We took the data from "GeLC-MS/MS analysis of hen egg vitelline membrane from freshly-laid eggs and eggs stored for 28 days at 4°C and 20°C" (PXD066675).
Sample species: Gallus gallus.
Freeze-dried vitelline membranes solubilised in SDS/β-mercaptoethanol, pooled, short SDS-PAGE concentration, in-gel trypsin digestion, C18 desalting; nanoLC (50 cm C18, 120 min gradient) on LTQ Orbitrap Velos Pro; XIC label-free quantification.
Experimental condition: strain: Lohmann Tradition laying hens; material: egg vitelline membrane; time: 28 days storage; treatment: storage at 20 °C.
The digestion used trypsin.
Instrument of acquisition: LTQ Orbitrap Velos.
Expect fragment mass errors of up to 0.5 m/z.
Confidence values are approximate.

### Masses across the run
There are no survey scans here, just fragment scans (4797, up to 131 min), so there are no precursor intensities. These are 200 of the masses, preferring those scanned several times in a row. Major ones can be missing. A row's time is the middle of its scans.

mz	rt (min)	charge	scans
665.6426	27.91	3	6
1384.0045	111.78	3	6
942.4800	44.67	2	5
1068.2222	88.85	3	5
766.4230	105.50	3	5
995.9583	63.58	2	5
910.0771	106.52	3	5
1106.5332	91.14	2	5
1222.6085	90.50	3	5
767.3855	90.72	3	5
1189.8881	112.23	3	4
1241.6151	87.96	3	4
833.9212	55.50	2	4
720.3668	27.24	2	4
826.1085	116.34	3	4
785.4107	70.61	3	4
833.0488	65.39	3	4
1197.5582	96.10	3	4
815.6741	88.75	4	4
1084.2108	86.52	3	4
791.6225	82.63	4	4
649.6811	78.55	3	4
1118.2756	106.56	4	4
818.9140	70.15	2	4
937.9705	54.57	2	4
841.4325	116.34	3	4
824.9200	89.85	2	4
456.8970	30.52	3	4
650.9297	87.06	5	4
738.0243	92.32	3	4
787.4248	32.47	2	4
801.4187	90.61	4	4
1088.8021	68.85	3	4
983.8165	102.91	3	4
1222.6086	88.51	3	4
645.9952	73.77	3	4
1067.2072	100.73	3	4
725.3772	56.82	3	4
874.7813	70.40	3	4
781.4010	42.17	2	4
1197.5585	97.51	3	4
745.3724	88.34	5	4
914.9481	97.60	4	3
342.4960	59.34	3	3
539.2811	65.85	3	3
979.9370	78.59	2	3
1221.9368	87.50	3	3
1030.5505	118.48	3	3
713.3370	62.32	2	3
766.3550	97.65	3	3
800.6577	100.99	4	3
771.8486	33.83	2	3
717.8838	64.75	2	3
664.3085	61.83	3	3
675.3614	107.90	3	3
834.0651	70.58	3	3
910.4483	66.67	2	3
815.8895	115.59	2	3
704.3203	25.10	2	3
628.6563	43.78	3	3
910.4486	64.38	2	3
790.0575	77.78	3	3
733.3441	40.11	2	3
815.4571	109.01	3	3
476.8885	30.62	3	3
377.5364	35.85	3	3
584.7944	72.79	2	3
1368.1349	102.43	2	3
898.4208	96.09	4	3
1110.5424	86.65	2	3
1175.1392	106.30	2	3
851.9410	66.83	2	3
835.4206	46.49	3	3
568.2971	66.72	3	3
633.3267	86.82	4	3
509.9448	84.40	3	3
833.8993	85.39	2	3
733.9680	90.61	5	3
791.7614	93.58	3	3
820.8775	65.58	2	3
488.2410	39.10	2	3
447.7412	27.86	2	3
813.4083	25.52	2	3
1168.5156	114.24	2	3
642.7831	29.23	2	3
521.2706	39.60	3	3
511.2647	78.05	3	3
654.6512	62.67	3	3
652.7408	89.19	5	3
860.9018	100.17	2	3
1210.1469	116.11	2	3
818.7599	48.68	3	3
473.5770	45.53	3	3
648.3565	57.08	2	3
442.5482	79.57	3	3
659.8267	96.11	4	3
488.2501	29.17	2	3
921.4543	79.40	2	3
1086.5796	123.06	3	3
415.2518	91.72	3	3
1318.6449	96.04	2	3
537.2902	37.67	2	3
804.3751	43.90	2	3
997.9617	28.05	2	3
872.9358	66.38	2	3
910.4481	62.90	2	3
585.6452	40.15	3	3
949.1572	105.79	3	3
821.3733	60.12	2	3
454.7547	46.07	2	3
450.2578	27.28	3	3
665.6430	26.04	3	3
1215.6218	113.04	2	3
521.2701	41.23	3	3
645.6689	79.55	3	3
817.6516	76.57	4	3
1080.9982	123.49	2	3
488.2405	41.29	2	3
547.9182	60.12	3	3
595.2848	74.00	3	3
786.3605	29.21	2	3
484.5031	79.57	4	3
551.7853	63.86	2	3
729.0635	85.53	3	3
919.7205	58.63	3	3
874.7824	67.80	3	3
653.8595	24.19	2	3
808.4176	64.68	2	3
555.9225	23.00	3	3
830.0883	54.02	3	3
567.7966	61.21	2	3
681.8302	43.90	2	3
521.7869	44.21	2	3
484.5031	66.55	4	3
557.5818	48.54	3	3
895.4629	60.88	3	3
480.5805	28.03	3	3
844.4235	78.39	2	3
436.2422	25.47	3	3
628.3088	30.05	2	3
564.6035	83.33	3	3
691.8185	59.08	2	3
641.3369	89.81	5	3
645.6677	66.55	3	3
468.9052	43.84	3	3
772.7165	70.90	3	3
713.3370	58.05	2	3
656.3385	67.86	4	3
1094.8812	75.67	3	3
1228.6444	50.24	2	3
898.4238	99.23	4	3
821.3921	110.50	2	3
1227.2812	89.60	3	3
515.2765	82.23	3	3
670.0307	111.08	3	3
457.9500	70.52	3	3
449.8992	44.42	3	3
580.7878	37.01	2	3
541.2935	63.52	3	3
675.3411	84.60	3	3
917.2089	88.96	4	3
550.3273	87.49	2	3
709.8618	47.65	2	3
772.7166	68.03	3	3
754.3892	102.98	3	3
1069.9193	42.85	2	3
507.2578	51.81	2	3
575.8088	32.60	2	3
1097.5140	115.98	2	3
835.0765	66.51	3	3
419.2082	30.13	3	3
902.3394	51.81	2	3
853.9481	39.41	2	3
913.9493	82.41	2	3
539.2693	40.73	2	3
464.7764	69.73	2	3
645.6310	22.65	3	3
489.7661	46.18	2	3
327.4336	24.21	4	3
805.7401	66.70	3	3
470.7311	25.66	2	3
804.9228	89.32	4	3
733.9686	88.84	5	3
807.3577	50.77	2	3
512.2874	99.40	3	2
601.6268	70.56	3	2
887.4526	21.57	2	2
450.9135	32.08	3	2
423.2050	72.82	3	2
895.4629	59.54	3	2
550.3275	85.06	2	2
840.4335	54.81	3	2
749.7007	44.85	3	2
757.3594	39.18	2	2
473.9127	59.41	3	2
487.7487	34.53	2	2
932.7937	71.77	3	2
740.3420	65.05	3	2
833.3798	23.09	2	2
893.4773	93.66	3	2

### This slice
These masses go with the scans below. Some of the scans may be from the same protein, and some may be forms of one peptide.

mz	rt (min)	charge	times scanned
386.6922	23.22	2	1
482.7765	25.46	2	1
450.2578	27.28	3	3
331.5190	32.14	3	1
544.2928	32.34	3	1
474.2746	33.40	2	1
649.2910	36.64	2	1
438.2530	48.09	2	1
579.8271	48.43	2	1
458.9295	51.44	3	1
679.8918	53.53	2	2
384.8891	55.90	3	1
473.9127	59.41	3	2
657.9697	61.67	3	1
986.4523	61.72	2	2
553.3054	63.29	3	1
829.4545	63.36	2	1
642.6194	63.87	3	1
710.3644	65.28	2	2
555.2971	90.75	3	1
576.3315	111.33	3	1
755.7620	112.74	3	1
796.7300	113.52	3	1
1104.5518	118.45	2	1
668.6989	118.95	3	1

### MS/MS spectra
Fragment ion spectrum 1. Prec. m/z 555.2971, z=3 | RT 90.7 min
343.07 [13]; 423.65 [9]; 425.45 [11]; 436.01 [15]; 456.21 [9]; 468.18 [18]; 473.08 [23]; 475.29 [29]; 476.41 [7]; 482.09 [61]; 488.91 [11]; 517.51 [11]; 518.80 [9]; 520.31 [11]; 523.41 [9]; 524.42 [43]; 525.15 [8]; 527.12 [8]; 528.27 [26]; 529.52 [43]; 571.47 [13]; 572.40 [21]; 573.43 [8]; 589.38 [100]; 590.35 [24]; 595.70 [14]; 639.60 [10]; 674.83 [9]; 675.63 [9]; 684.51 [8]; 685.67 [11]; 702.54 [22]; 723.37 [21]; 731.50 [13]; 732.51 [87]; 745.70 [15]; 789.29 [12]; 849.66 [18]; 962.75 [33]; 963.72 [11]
Assignment: SDFRLTELLNSNVR
Estimated confidence: 99%
Peaks accounted for:
589.38: y5
482.09: b8++
529.52: b9-H2O++
962.75: b8
475.29: y4
590.35: y5 iso1
473.08: y8++ or b8-H2O++
702.54: y6
572.40: y5-NH3
849.66: b7
745.70: b13++
595.70: b10++
731.50: y12++
789.29: y13++
425.45: b7++
963.72: b8 iso1
523.41: y9++
573.43: y5-NH3 iso1
684.51: y6-H2O
476.41: y4 iso1

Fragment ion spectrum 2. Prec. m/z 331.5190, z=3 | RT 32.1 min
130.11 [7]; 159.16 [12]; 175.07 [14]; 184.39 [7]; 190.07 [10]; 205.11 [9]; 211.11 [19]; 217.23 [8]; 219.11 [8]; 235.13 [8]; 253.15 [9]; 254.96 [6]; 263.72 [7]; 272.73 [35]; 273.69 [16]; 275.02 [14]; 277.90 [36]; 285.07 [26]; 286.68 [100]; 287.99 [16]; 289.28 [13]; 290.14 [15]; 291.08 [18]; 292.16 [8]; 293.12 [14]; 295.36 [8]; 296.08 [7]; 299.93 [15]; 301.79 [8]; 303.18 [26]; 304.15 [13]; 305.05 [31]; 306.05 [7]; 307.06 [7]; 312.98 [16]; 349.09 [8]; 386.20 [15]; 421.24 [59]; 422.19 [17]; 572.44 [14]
Assignment: RQTWVFR
Estimated confidence: 85%
Peaks accounted for:
286.68: b4++
421.24: y3
277.90: b4-H2O++
285.07: b2
211.11: y3++
422.19: y3 iso1
386.20: b3
175.07: y1
159.16: Imm-W

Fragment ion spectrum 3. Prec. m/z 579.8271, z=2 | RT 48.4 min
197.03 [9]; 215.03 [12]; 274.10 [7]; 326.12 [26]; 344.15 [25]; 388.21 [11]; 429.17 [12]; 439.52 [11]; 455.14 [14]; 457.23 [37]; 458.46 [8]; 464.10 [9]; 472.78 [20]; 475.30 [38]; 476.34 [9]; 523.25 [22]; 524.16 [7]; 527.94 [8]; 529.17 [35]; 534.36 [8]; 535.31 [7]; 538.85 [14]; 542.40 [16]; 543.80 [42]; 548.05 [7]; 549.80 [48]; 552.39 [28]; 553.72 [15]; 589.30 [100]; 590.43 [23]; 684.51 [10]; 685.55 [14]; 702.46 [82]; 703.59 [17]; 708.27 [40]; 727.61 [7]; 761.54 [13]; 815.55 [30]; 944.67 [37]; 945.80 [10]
Against scan 1, this peptide measures about 505.23 Da lighter. Shared peaks include that scan's y4, y5, y6 and y9++. Moved by the same mass: scan 1's b7 to 344.15 (b3 here), b8 to 457.23 (b4 here).
Assignment: LTELLNSNVR
Estimated confidence: 99%
Peaks accounted for:
589.30: y5
702.46: y6
475.30: y4
457.23: b4
944.67: y8
815.55: y7
552.39: b5-H2O
326.12: b3-H2O
344.15: b3
590.43: y5 iso1
523.25: y9++
472.78: y8++
703.59: y6 iso1
542.40: a5
215.03: b2
429.17: a4
388.21: y3
945.80: y8 iso1
684.51: b6
476.34: y4 iso1
197.03: b2-H2O
274.10: y2

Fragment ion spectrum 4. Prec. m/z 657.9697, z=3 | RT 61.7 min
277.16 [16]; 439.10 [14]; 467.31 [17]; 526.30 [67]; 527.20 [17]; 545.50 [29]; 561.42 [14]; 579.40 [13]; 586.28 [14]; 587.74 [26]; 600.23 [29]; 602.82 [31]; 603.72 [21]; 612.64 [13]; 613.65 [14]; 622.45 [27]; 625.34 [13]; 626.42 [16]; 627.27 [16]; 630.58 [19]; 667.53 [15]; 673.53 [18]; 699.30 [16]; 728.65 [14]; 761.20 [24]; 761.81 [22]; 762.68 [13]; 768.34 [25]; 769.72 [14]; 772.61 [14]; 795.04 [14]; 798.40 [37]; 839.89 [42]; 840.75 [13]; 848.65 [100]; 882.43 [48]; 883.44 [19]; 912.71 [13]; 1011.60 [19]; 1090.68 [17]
Assignment: FEGDHIVYENEISYEK
Estimated confidence: 99%
Peaks accounted for:
848.65: y14++
526.30: y4
882.43: y7
798.40: b7
602.82: b10++
587.74: y9++
768.34: y6
883.44: y7 iso1
1011.60: y8
527.20: y4 iso1
277.16: b2
699.30: b6
667.53: b11++
586.28: b5

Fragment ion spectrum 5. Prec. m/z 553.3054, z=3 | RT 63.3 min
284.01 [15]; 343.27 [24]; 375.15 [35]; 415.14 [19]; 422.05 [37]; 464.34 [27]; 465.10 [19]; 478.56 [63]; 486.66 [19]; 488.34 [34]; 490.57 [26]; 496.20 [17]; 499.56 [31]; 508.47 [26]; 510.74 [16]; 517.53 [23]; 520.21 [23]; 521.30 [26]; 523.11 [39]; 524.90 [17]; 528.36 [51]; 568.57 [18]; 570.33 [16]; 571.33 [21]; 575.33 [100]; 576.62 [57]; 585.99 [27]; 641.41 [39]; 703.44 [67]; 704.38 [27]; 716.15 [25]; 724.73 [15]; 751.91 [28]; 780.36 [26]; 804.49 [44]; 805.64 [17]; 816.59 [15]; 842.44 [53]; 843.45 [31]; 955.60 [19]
Assignment: VGWKGEGQIQSLSLR
Estimated confidence: 99%
Peaks accounted for:
575.33: y5
703.44: y6
478.56: b9++
842.44: b8
528.36: b5
422.05: b8++
375.15: y3
488.34: y4
843.45: b8 iso1
704.38: y6 iso1
585.99: b11++
780.36: y14++
343.27: b3
955.60: b9
816.59: y7

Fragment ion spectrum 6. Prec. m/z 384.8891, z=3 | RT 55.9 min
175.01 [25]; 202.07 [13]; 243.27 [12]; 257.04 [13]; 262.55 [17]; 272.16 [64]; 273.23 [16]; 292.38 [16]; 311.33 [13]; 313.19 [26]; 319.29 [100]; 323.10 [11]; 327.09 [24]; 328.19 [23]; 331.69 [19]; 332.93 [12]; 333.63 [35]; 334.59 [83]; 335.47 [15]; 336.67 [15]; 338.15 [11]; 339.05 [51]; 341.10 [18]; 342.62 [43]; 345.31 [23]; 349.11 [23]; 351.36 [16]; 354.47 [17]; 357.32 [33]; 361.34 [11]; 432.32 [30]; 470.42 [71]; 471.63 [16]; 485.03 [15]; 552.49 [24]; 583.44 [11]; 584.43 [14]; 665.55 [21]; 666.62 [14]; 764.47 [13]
Assignment: EGHFVLVVPR
Estimated confidence: 95%
Peaks accounted for:
470.42: y4
272.16: y2
342.62: b6++
432.32: b8-H2O++
175.01: y1
292.38: y5++
764.47: b7-H2O
323.10: y8+++
583.44: y5

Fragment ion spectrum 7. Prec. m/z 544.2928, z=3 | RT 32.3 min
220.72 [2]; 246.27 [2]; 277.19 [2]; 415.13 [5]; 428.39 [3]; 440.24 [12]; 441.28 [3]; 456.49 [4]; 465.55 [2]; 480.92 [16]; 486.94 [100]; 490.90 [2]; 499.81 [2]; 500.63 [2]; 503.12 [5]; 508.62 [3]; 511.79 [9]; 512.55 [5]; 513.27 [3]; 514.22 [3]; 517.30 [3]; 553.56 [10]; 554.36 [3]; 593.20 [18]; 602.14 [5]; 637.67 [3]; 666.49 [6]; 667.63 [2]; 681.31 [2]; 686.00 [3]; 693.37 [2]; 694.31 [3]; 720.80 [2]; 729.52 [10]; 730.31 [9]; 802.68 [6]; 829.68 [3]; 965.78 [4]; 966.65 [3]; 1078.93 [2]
Assignment: GSVTRDSVYILH[Carbamidomethyl]AR
Estimated confidence: 90%
Peaks accounted for:
440.24: y3
553.56: y4
666.49: y5
802.68: b8
965.78: b9
441.28: y3 iso1
508.62: y8++
829.68: y6
667.63: y5 iso1
246.27: y2

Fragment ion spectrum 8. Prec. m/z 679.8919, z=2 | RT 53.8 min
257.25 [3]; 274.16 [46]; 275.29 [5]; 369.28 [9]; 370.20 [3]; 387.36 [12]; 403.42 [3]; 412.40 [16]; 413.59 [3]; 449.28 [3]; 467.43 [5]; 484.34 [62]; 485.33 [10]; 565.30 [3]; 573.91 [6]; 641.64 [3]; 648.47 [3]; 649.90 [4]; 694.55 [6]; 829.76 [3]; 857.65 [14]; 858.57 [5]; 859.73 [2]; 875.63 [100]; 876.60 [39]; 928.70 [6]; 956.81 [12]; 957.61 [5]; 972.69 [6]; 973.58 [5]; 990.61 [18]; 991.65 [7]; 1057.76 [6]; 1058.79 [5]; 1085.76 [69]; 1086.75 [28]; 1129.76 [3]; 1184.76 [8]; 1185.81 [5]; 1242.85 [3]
Assignment: VLRDPIYVEVR
Estimated confidence: 99%
Peaks accounted for:
875.63: y7
1085.76: b9
484.34: b4
274.16: y2
876.60: y7 iso1
1086.75: b9 iso1
990.61: y8
857.65: b7
956.81: b8
485.33: b4 iso1
369.28: b3
1184.76: b10
991.65: y8 iso1
928.70: a8
573.91: y9++
1057.76: a9
972.69: y8-H2O
694.55: b6
467.43: b4-NH3
1185.81: b10 iso1
1129.76: y9-NH3
257.25: y2-NH3
1242.85: y10-NH3
648.47: y5-NH3
370.20: b3 iso1
403.42: y3

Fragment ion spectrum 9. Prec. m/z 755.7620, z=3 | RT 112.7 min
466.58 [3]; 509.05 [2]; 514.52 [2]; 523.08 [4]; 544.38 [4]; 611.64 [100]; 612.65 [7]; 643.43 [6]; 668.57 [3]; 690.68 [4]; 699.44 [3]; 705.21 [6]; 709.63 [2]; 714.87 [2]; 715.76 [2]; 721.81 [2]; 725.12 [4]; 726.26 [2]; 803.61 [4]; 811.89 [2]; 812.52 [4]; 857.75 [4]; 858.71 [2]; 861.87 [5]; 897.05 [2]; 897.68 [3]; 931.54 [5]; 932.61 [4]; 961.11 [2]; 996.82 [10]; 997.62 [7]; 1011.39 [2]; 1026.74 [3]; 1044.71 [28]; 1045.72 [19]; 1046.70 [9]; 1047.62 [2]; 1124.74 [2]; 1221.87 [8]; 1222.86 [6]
Assignment: ERNFLGDVIPPGITIVAQAVR
Estimated confidence: 99%
Peaks accounted for:
611.64: y12++
1044.71: b9
1045.72: b9 iso1
996.82: b19++
1221.87: y12
1222.86: y12 iso1
705.21: b13++
931.54: b8
544.38: y5
857.75: y8
699.44: b6-H2O
961.11: b18++
858.71: y8 iso1
1124.74: y11

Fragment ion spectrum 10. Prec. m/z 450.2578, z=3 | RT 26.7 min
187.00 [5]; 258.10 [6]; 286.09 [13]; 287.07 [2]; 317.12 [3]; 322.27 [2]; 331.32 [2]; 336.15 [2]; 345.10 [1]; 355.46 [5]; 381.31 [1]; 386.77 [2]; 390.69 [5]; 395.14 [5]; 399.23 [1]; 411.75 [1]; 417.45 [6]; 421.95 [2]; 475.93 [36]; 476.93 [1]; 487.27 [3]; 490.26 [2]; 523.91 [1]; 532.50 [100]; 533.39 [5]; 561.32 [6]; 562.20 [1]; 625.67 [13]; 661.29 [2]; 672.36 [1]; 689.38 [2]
Assignment: VWIGLHRPAGSR
Estimated confidence: 99%
Peaks accounted for:
532.50: y10++
475.93: y9++
625.67: y11++
286.09: b2
417.45: y11+++
258.10: a2
355.46: y10+++
390.69: y7++
487.27: y5
322.27: y6++

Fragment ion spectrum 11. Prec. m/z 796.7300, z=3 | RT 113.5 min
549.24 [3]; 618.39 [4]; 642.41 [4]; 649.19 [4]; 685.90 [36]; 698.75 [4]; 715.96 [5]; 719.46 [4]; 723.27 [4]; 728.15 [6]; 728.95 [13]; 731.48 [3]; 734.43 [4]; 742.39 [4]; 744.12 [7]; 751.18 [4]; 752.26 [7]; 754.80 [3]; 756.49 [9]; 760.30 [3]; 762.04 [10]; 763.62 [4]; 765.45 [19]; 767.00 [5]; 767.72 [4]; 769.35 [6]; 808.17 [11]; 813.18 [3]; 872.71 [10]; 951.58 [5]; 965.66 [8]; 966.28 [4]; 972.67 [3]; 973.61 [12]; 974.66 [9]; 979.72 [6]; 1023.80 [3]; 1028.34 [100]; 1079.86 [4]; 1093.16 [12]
Assignment: GFEPTLEALFGEKGFFPDTASK
Estimated confidence: 90%
Peaks accounted for:
1028.34: y19++
685.90: y19+++
765.45: y7
728.95: y20+++
808.17: y15++
872.71: y16++
756.49: b7-H2O
979.72: y18++
715.96: y13++
618.39: y6
642.41: y12++

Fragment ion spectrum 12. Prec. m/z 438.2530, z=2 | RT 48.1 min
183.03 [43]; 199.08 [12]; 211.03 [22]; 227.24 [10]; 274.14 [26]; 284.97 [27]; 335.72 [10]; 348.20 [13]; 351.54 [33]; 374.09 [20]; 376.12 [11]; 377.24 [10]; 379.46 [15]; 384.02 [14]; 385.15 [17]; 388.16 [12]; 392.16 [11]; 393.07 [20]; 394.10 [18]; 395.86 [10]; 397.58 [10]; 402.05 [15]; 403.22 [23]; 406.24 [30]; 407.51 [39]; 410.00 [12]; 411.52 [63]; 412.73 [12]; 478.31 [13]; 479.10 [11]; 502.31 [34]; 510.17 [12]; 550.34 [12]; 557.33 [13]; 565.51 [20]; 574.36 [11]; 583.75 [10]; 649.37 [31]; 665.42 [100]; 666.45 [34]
Against scan 8, the neutral mass is about 483.28 Da lighter. Recurring here: that scan's y2 and y3. Moved by the same mass: scan 8's b6 to 211.03 (b2 here), b7 to 374.09 (b3 here).
Assignment: PIYVEVR
Estimated confidence: 95%
Peaks accounted for:
665.42: y5
183.03: a2
666.45: y5 iso1
502.31: y4
274.14: y2
403.22: y3
211.03: b2
374.09: b3
385.15: y3-H2O

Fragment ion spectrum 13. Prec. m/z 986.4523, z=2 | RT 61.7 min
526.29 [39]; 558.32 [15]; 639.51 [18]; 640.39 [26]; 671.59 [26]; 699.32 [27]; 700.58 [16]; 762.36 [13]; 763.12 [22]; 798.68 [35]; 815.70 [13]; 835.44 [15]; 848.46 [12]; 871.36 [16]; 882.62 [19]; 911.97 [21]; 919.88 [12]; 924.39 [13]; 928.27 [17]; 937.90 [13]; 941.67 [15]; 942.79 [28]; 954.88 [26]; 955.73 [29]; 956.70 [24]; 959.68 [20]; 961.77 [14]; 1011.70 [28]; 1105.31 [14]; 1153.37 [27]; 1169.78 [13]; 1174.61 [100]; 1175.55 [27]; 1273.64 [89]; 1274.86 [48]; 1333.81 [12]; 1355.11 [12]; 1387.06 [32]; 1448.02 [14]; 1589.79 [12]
The same neutral mass as scan 4, in a different charge state and at about the same time. The peaks in common include scan 4's b6, b7, y4, y7, y8 and y14++.
Assignment: FEGDHIVYENEISYEK
Estimated confidence: 99%
Peaks accounted for:
1174.61: y9
1273.64: y10
526.29: y4
798.68: b7
1387.06: y11
1011.70: y8
699.32: b6
1175.55: y9 iso1
671.59: a6
882.62: y7
639.51: y5
558.32: a5
961.77: b8
848.46: y14++
1333.81: b11

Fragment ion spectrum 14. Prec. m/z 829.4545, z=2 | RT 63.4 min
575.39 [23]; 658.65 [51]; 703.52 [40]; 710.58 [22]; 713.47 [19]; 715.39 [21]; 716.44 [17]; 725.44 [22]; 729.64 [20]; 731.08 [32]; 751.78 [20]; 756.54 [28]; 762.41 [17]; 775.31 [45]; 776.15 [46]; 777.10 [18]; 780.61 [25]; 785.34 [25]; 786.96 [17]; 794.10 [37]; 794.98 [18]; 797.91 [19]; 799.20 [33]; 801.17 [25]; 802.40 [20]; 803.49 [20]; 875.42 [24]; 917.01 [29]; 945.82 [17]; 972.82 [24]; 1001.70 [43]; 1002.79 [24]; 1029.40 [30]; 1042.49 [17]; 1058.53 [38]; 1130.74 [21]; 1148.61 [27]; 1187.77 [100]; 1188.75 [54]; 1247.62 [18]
Assignment: VGWKGEGQIQSLSLR
Estimated confidence: 99%
Peaks accounted for:
1187.77: y11
1188.75: y11 iso1
658.65: y12++
1001.70: y9
703.52: y6
1002.79: y9 iso1
575.39: y5
1130.74: y10
751.78: y13++

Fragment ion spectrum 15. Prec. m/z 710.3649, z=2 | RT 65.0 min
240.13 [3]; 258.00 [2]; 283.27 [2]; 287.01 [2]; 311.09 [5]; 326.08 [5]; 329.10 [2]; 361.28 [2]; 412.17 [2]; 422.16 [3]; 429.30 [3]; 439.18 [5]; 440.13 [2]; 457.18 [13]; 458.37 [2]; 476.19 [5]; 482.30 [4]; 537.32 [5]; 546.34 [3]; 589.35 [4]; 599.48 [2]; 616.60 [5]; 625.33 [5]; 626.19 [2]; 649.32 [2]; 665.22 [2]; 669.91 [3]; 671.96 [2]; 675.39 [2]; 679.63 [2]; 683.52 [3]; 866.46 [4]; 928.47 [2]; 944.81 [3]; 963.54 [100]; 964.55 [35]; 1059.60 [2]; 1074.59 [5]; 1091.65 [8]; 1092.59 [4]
Assignment: GLSAQPYNLDSVR
Estimated confidence: 99%
Peaks accounted for:
963.54: y8
964.55: y8 iso1
457.18: b5
1091.65: y9
476.19: y4
537.32: b6-NH3
439.18: b5-H2O
625.33: y11++
1074.59: y9-NH3
482.30: y8++
1092.59: y9 iso1
866.46: y7
589.35: y5
546.34: y9++
240.13: b3-H2O
429.30: a5
361.28: y3
458.37: b5 iso1
329.10: b4
1059.60: b10

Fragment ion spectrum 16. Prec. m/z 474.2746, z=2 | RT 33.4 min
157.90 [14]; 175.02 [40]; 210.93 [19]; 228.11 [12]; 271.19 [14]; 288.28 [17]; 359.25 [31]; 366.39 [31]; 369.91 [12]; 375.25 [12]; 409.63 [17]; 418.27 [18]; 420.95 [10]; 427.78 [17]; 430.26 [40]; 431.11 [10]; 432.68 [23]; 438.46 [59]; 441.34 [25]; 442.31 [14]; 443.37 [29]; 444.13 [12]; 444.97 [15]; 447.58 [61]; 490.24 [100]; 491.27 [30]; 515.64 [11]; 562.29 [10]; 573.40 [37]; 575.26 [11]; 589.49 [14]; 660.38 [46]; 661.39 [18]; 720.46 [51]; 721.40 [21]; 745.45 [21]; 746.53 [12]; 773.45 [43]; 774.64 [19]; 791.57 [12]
Assignment: ARFDVALR
Estimated confidence: 99%
Peaks accounted for:
490.24: b4
720.46: y6
660.38: b6
773.45: b7
175.02: y1
573.40: y5
359.25: y3
491.27: b4 iso1
441.34: y4-NH3
745.45: a7
721.40: y6 iso1
774.64: b7 iso1
661.39: b6 iso1
288.28: y2
271.19: y2-NH3
228.11: b2
375.25: b3

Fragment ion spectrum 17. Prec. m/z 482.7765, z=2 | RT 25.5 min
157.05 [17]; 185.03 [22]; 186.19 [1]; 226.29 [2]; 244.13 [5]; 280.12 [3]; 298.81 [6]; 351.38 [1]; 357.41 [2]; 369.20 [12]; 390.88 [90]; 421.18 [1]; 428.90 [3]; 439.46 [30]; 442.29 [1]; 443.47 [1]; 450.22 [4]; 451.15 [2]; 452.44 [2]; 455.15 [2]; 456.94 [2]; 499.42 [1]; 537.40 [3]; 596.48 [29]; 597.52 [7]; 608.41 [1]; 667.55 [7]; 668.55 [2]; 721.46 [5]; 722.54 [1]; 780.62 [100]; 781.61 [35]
Assignment: SPP[Oxidation]APAALPK
Estimated confidence: 90%
Peaks accounted for:
780.62: y8
390.88: y8++
781.61: y8 iso1
439.46: y9++
596.48: y6
185.03: b2
157.05: a2
369.20: b4
667.55: y7
597.52: y6 iso1
298.81: y6++
721.46: b8
244.13: y2
280.12: b3-H2O
537.40: b6
668.55: y7 iso1
722.54: b8 iso1
608.41: b7

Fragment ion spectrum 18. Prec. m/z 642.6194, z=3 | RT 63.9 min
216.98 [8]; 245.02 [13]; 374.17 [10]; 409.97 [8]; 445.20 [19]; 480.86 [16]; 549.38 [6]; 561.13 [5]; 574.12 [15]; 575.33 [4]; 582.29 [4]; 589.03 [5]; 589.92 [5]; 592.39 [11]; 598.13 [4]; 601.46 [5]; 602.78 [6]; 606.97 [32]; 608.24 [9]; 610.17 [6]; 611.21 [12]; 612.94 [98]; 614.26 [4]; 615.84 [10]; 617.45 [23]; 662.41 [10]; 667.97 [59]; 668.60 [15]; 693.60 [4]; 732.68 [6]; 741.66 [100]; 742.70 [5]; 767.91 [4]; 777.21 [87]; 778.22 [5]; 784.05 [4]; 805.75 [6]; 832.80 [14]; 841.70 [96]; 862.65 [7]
Assignment: DEEAFTSWAARPC[Carbamidomethyl]TER
Estimated confidence: 99%
Peaks accounted for:
741.66: y12++
841.70: y14++
777.21: y13++
667.97: y11++
617.45: y10++
445.20: b4
480.86: y8++
574.12: y9++ or b5-H2O
245.02: b2
592.39: b5
662.41: y5
374.17: b3
608.24: y10-H2O++
409.97: y6++
216.98: a2

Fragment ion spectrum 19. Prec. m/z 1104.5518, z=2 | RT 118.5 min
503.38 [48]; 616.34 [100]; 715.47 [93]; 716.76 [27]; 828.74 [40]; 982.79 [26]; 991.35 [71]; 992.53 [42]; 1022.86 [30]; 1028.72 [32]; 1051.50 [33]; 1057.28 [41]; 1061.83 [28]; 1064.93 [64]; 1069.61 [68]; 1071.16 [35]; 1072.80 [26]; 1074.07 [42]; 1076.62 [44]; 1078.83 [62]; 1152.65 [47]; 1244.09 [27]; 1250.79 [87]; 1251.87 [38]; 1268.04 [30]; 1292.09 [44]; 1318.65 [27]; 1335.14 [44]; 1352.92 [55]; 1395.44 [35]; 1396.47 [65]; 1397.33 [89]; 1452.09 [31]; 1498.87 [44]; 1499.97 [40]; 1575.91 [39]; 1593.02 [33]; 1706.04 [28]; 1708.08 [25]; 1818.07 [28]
Assignment: NLYGDFFTGDSYLVLNTIR
Estimated confidence: 99%
Peaks accounted for:
616.34: y5
715.47: y6
1250.79: y11
1078.83: y9
503.38: y4
1498.87: y13
1499.97: y13 iso1
828.74: y7
1251.87: y11 iso1
1593.02: b14
1061.83: y9-NH3
1706.04: b15
1818.07: y16

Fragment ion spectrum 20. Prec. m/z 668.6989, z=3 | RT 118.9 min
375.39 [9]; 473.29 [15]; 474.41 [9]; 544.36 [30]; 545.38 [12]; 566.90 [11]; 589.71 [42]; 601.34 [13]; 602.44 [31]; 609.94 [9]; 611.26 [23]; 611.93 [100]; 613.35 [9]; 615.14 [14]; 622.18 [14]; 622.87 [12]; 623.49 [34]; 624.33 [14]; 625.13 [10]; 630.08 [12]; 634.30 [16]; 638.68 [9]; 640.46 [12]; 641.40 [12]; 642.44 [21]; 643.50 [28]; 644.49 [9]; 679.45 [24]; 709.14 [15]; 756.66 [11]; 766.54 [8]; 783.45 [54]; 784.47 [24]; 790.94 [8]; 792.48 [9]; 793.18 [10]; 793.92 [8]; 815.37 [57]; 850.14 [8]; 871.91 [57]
Assignment: NFLGDVIPPGITIVAQAVR with an aluminium ion in place of three protons (+23.958 Da); the site is not settled
Estimated confidence: 40%
Peaks accounted for:
871.91: y17++
815.37: y16++
783.45: b7
544.36: y5
643.50: y6
784.47: b7 iso1
473.29: y4
545.38: y5 iso1
756.66: y7
375.39: b3
644.49: y6 iso1
766.54: b15++

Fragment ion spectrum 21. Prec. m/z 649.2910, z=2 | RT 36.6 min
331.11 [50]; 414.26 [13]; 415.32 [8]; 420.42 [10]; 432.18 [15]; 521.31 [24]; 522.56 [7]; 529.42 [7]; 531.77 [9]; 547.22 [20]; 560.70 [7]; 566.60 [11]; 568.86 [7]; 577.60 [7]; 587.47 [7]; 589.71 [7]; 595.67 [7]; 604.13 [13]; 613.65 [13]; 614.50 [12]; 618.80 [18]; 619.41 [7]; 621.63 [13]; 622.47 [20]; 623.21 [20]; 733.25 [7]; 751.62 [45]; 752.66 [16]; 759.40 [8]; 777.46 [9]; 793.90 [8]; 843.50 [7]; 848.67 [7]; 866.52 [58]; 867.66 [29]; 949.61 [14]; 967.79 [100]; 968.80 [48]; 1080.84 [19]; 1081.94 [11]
Assignment: C[Carbamidomethyl]GLTDTETC[Carbamidomethyl]LK
Estimated confidence: 99%
Peaks accounted for:
967.79: y8
866.52: y7
331.11: b3
968.80: y8 iso1
751.62: y6
867.66: y7 iso1
521.31: y4
547.22: b5
1080.84: y9
752.66: y6 iso1
432.18: b4
949.61: y8-H2O
414.26: b4-H2O
1081.94: y9 iso1
420.42: y3
777.46: b7
759.40: b7-H2O
529.42: b5-H2O
848.67: y7-H2O

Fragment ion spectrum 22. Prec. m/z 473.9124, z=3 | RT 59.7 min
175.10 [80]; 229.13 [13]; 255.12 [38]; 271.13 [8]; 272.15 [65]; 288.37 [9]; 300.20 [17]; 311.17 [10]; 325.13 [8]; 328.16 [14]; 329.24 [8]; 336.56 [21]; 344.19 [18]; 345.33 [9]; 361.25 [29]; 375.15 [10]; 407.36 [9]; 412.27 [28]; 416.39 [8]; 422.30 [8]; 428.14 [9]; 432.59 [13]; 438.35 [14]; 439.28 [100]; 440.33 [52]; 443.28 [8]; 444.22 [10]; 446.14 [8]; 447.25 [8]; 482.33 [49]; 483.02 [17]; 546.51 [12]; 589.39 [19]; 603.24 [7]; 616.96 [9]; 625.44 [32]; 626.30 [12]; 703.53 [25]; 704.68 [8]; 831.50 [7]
The same neutral mass as scan 15, in a different charge state, but 5 min earlier. Shared peaks include that scan's y3, y5, y8++, y9++ and y11++.
Assignment: GLSAQPYNLDSVR
Estimated confidence: 99%
Peaks accounted for:
439.28: b5-H2O
175.10: y1
482.33: y8++
625.44: y11++
361.25: y3
703.53: y6
589.39: y5
344.19: y3-NH3
546.51: y9++
311.17: b4-H2O
407.36: b8-H2O++
416.39: b8++
704.68: y6 iso1
831.50: b8

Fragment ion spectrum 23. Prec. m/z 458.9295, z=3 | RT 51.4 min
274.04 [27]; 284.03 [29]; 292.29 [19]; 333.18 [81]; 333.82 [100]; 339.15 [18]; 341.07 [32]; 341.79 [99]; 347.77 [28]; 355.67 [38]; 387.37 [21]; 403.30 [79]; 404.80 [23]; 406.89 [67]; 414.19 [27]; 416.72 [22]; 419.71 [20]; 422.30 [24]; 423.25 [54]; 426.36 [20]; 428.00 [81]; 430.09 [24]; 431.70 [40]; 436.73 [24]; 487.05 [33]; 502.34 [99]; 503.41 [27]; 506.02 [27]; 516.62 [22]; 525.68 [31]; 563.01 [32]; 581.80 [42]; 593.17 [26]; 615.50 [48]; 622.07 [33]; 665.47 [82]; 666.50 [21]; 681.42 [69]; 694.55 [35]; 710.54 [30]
Relative to scan 8, this peptide measures about 16.00 Da heavier. The peaks in common include that scan's y2 and y3. Shifted by that mass, divided by the ion's charge: that scan's b6 to 710.54, y9++ to 581.80.
Assignment: VLRDP[Oxidation]IYVEVR
Estimated confidence: 70%
Peaks accounted for:
502.34: y4
665.47: y5
333.18: y5++
403.30: y3
581.80: y9++
355.67: b6++
487.05: b8++
710.54: b6
274.04: y2
503.41: y4 iso1
666.50: y5 iso1

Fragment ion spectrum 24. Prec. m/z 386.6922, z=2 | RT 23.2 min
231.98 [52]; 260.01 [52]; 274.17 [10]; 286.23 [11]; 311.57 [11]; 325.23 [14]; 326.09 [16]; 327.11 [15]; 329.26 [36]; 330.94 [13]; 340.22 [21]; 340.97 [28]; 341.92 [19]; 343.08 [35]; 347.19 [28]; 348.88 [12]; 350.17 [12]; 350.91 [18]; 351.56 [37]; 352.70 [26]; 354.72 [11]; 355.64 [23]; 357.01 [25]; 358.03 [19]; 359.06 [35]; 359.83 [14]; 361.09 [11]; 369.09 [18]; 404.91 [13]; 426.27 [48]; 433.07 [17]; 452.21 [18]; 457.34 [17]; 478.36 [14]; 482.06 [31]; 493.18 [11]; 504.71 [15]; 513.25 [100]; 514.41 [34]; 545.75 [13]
Assignment: C[Carbamidomethyl]VSPPGR
Estimated confidence: 95%
Peaks accounted for:
513.25: y5
260.01: b2
231.98: y2 or a2
426.27: y4
329.26: y3
514.41: y5 iso1
347.19: b3

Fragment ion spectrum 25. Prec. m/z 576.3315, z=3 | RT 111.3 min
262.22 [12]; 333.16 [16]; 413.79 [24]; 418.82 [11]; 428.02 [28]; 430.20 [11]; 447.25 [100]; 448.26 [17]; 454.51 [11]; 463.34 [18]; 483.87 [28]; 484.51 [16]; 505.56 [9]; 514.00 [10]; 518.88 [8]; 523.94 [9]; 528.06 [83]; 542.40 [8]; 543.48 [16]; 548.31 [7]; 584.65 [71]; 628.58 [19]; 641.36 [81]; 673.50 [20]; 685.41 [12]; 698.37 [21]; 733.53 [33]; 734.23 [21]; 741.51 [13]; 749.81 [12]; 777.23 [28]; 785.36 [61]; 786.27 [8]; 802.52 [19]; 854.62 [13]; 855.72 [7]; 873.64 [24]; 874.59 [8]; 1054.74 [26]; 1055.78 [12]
Assignment: SAAELRLLAELLNASR
Estimated confidence: 99%
Peaks accounted for:
447.25: y4
528.06: b10++
641.36: b12++
584.65: b11++
785.36: y14++
733.53: b14++
777.23: b15++
428.02: b8++
1054.74: b10
873.64: y8
698.37: b13++
673.50: y6
802.52: y7
628.58: y11++ or b6
463.34: b9++
448.26: y4 iso1
333.16: y3
741.51: b7
854.62: b8
749.81: y13++
685.41: y12++
1055.78: b10 iso1
262.22: y2
454.51: b9-H2O++ or b5-H2O
418.82: b8-H2O++
523.94: y14+++
874.59: y8 iso1
518.88: b10-H2O++
542.40: y5-H2O
855.72: b8 iso1

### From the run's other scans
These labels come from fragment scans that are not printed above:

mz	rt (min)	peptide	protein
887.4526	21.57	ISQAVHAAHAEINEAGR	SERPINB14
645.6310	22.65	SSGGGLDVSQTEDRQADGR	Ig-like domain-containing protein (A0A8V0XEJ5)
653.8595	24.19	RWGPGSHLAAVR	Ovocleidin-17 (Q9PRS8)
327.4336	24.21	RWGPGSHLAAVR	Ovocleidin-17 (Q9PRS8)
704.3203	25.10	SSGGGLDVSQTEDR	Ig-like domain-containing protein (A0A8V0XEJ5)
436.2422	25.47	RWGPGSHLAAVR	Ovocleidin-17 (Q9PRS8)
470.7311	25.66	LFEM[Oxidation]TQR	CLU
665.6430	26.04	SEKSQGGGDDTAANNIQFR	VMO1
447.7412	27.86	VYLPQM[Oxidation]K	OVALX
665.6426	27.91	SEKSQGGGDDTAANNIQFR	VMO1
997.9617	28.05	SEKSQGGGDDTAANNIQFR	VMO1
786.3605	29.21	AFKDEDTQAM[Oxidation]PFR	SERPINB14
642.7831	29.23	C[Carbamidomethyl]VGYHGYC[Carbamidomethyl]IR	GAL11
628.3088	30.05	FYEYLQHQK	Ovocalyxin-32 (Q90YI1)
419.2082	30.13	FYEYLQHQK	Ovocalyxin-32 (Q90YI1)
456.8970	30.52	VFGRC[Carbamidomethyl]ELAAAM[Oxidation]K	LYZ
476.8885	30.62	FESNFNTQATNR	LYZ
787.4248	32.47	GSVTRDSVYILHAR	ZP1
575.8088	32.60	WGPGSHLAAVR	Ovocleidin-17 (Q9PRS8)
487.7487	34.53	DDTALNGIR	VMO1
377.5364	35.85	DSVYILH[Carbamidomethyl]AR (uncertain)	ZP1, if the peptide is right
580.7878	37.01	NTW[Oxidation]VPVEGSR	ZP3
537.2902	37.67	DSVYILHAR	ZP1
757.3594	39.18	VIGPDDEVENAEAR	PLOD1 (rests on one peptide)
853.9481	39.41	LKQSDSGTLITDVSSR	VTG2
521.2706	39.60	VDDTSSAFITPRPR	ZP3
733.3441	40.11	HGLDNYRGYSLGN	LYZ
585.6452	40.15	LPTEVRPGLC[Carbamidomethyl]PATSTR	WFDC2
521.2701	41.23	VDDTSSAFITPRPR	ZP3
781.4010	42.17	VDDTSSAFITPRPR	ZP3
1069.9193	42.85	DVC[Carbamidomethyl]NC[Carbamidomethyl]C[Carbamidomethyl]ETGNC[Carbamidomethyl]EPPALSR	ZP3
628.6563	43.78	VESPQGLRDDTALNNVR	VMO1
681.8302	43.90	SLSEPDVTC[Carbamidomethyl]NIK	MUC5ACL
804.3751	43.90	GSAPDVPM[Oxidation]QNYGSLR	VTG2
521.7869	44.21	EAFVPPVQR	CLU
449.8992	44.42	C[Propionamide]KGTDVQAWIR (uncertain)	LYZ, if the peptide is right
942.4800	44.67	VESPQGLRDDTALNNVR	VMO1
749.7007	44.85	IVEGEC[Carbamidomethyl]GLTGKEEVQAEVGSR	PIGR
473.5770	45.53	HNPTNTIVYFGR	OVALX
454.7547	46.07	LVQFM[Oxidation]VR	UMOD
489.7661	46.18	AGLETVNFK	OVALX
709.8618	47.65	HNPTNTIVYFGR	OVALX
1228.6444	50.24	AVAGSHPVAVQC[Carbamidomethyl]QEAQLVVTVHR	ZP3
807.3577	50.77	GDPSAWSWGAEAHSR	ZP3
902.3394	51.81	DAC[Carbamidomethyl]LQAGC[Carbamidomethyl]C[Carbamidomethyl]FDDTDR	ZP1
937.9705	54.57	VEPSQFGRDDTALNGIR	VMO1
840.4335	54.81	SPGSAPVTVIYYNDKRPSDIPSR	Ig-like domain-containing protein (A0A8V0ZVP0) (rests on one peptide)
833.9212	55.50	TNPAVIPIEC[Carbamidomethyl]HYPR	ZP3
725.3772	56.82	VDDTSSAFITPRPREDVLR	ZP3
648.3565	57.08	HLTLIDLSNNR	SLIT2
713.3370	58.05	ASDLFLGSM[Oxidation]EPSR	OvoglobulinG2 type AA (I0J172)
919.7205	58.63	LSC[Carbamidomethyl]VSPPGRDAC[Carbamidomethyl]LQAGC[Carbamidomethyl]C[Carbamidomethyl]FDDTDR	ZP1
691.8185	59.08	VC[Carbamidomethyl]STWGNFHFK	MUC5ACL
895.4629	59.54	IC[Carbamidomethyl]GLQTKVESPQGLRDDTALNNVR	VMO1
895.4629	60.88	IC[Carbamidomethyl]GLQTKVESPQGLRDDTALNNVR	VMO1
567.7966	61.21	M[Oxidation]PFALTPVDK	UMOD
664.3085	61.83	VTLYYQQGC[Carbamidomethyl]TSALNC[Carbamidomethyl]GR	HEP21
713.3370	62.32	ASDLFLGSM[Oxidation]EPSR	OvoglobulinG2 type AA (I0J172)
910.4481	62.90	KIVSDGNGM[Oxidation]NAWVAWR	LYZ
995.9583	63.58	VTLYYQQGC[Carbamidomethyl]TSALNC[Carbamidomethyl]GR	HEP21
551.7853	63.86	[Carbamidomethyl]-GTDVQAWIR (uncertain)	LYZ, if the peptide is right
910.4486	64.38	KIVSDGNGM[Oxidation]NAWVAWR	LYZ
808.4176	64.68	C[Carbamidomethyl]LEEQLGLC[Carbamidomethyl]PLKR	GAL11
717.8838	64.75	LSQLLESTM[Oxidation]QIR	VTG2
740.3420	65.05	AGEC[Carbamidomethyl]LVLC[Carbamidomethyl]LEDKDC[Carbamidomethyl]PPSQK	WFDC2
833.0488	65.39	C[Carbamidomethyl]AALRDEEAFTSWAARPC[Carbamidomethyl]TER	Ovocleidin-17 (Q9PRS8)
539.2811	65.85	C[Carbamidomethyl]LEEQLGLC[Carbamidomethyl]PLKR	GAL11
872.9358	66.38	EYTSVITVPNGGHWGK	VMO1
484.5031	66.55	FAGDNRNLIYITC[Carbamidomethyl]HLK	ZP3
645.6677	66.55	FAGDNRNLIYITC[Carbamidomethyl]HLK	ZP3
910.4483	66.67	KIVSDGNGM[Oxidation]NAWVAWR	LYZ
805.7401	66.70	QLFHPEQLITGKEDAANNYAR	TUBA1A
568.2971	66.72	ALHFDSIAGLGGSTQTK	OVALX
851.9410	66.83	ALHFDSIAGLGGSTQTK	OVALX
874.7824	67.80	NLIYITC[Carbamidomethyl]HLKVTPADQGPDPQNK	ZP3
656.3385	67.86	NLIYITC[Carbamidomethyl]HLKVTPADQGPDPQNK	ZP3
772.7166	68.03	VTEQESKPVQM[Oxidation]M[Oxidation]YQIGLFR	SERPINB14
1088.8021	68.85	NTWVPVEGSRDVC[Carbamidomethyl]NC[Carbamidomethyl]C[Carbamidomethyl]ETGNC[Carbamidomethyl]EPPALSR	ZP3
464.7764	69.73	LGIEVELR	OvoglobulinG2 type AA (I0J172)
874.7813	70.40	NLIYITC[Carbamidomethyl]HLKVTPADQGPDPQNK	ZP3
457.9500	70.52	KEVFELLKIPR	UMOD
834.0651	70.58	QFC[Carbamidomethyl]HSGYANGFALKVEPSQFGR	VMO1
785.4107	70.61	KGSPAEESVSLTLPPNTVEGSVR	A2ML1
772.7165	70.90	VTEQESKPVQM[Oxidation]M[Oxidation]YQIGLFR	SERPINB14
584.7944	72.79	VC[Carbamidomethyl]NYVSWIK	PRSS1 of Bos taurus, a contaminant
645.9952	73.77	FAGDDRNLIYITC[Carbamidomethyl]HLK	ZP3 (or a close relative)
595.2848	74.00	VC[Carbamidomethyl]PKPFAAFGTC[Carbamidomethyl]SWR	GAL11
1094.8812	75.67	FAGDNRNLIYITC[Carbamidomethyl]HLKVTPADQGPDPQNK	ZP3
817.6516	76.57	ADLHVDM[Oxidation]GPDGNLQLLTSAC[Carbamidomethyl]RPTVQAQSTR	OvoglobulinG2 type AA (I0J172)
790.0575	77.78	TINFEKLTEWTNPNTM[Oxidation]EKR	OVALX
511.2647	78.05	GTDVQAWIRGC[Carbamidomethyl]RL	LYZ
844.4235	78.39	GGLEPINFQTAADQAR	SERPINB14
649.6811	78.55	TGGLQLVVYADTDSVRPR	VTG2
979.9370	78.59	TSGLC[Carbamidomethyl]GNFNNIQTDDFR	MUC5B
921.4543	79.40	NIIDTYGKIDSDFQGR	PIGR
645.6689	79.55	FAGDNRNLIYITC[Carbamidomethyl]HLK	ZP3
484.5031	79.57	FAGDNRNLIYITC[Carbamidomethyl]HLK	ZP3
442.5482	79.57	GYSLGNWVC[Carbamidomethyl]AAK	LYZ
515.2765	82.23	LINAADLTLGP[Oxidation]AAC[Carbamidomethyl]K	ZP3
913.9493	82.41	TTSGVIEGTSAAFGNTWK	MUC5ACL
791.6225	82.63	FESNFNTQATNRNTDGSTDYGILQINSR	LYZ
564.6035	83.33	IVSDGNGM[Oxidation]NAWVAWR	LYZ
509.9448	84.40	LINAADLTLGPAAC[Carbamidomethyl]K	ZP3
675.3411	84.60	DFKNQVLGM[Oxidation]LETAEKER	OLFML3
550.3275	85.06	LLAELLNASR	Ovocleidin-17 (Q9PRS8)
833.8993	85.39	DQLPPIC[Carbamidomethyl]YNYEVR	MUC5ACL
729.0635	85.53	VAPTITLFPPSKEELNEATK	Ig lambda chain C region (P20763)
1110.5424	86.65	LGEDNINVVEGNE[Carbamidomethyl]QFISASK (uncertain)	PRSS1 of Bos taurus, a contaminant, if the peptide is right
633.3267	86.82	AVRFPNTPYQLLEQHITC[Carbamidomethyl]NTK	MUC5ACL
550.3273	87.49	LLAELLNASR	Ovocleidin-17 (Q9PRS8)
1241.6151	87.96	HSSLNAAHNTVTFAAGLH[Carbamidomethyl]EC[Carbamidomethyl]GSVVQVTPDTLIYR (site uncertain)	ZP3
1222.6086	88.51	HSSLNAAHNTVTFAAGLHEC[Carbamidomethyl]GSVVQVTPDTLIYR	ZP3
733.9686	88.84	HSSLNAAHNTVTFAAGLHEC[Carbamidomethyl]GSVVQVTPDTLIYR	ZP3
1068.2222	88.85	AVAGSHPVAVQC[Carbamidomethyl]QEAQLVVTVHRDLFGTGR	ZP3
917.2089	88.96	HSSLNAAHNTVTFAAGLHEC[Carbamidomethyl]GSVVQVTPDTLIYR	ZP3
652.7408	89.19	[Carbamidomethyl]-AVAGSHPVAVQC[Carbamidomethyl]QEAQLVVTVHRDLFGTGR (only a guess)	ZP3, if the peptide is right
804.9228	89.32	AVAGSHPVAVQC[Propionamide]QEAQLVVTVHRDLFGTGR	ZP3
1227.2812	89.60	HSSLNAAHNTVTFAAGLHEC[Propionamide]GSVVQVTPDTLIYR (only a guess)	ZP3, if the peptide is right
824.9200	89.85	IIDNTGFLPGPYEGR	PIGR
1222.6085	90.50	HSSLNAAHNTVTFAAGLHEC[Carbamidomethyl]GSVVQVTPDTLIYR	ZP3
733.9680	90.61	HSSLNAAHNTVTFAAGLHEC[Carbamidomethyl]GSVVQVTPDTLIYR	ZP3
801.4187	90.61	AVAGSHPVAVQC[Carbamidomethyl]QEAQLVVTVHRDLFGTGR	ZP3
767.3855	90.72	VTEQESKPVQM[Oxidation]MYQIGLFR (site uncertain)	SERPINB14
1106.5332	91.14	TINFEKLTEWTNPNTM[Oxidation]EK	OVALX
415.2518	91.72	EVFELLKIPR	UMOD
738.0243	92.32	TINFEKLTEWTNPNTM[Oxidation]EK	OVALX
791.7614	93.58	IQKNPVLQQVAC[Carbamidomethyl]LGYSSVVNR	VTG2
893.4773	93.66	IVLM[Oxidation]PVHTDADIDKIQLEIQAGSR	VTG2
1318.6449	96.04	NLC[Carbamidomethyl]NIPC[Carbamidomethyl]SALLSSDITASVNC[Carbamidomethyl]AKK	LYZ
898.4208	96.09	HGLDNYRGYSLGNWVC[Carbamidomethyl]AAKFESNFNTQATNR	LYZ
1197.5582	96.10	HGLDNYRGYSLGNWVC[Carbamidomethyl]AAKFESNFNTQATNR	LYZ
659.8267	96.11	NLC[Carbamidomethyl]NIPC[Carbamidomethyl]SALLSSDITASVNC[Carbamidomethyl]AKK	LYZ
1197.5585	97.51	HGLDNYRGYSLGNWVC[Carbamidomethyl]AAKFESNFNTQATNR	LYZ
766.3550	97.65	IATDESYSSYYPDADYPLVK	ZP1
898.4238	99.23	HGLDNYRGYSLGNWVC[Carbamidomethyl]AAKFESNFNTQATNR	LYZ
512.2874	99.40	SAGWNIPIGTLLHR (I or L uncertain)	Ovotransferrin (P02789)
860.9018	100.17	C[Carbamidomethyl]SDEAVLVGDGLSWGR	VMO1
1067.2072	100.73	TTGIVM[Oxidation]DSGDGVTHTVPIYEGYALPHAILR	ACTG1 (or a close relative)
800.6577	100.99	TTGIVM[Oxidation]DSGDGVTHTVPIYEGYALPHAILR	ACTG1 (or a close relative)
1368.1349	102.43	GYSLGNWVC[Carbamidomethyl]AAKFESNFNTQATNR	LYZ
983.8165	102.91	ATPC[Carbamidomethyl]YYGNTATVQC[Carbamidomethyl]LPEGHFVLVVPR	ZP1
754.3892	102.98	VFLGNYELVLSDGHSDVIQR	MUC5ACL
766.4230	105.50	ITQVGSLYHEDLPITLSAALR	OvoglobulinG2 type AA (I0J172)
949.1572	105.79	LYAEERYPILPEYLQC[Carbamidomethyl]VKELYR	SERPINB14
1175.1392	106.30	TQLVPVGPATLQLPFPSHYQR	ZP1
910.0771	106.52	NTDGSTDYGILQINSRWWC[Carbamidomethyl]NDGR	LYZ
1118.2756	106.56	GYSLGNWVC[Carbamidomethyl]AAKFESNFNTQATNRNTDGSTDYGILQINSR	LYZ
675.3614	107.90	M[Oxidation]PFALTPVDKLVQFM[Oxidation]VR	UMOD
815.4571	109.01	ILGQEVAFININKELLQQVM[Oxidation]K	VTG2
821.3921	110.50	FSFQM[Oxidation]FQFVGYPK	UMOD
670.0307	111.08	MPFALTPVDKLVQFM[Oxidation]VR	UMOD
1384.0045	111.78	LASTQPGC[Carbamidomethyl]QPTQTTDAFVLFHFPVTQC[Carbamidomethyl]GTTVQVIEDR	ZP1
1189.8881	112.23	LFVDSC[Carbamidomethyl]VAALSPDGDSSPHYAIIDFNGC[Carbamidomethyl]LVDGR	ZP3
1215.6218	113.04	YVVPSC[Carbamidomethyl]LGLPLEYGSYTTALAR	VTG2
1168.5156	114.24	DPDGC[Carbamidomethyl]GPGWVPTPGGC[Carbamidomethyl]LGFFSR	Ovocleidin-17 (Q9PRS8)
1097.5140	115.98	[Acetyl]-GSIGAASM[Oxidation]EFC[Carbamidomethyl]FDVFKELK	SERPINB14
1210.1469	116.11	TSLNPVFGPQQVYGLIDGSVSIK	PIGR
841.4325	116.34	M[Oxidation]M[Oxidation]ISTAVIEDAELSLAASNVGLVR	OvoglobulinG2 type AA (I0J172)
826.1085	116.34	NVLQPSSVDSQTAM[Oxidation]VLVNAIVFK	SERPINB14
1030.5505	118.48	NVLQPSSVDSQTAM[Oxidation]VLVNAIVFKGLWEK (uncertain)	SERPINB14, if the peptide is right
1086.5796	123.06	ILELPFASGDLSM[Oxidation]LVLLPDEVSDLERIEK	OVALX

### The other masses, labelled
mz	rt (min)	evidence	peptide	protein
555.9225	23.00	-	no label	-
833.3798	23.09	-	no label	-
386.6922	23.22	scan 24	C[Carbamidomethyl]VSPPGR	ZP1
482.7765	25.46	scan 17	SPP[Oxidation]APAALPK	Collagen alpha-1(XVIII) chain (A0A8V0ZQJ6)
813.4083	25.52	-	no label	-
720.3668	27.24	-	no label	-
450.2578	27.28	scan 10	VWIGLHRPAGSR	Ovocleidin-17 (Q9PRS8)
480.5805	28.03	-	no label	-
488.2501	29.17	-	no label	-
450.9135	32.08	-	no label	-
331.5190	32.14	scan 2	RQTWVFR	Collagen alpha-1(XVIII) chain (A0A8V0ZQJ6)
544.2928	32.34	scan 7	GSVTRDSVYILH[Carbamidomethyl]AR	ZP1
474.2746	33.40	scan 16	ARFDVALR	Long intergenic non-protein coding RNA 954 (A0A8V0XAA5)
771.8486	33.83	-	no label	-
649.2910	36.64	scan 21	C[Carbamidomethyl]GLTDTETC[Carbamidomethyl]LK	MUC5ACL
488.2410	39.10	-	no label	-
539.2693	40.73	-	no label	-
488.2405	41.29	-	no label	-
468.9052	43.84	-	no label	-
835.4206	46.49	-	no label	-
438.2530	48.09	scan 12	PIYVEVR	ZP1
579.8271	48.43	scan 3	LTELLNSNVR	VTG1
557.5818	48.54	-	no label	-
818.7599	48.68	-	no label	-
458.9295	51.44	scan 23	VLRDP[Oxidation]IYVEVR (uncertain)	ZP1, if the peptide is right
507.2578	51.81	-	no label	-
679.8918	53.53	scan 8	VLRDPIYVEVR	ZP1
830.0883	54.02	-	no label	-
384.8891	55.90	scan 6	EGHFVLVVPR	ZP1
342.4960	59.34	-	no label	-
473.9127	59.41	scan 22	GLSAQPYNLDSVR	ZP1
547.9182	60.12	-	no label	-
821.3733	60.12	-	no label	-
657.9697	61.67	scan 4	FEGDHIVYENEISYEK	Long intergenic non-protein coding RNA 954 (A0A8V0XAA5)
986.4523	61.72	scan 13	FEGDHIVYENEISYEK	Long intergenic non-protein coding RNA 954 (A0A8V0XAA5)
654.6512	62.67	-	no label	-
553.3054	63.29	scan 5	VGWKGEGQIQSLSLR	APOB
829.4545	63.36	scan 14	VGWKGEGQIQSLSLR	APOB
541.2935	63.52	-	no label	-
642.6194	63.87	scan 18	DEEAFTSWAARPC[Carbamidomethyl]TER	Ovocleidin-17 (Q9PRS8)
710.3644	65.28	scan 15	GLSAQPYNLDSVR	ZP1
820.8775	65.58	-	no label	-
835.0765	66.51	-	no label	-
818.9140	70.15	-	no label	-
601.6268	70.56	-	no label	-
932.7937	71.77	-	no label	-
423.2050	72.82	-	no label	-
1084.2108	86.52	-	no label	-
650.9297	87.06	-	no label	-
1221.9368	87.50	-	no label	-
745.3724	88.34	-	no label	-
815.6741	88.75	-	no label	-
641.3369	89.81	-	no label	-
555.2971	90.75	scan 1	SDFRLTELLNSNVR	VTG1
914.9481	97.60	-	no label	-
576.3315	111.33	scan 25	SAAELRLLAELLNASR	Ovocleidin-17 (Q9PRS8)
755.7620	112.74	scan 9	ERNFLGDVIPPGITIVAQAVR	VTG1
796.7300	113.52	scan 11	GFEPTLEALFGEKGFFPDTASK	APOB
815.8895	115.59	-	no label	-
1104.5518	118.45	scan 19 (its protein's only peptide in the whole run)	NLYGDFFTGDSYLVLNTIR	GSN (rests on one peptide)
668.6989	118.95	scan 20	NFLGDVIPPGITIVAQAVR with an aluminium ion in place of three protons (+23.958 Da); the site is not settled (only a guess)	VTG1, if the peptide is right
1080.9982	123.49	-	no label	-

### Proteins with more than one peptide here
- Scans 1, 3 and 9: 3 peptides of Vitellogenin-1 (VTG1, P87498). These scans cover residues 827-840 and 1430-1450 of its 1912 residues. Scan 20 may belong here too.
- Scans 2 and 17: 2 peptides of Collagen alpha-1(XVIII) chain (A0A8V0ZQJ6). These scans cover residues 345-354 and 647-653 of its 930 residues.
- Scans 4, 13 and 16: 2 peptides of Long intergenic non-protein coding RNA 954 (LINC00954, A0A8V0XAA5). These scans cover residues 572-579 and 659-674 of its 911 residues.
- Scans 5, 11 and 14: 2 peptides of Apolipoprotein B (APOB, A0A8V0XV56). These scans cover residues 688-709 and 3625-3639 of its 4631 residues.
- Scans 6, 7, 8, 12, 15, 22 and 24: 6 peptides of Zona pellucida glycoprotein 1 (ZP1, A0A8V0Z7G6). These scans cover residues 657-663, 695-717, 773-786 and 842-852 of its 1100 residues. Scan 23 may belong here too.
- Scans 10, 18 and 25: 3 peptides of Ovocleidin-17 (Q9PRS8). These scans cover residues 47-62, 75-86 and 118-133 of its 142 residues.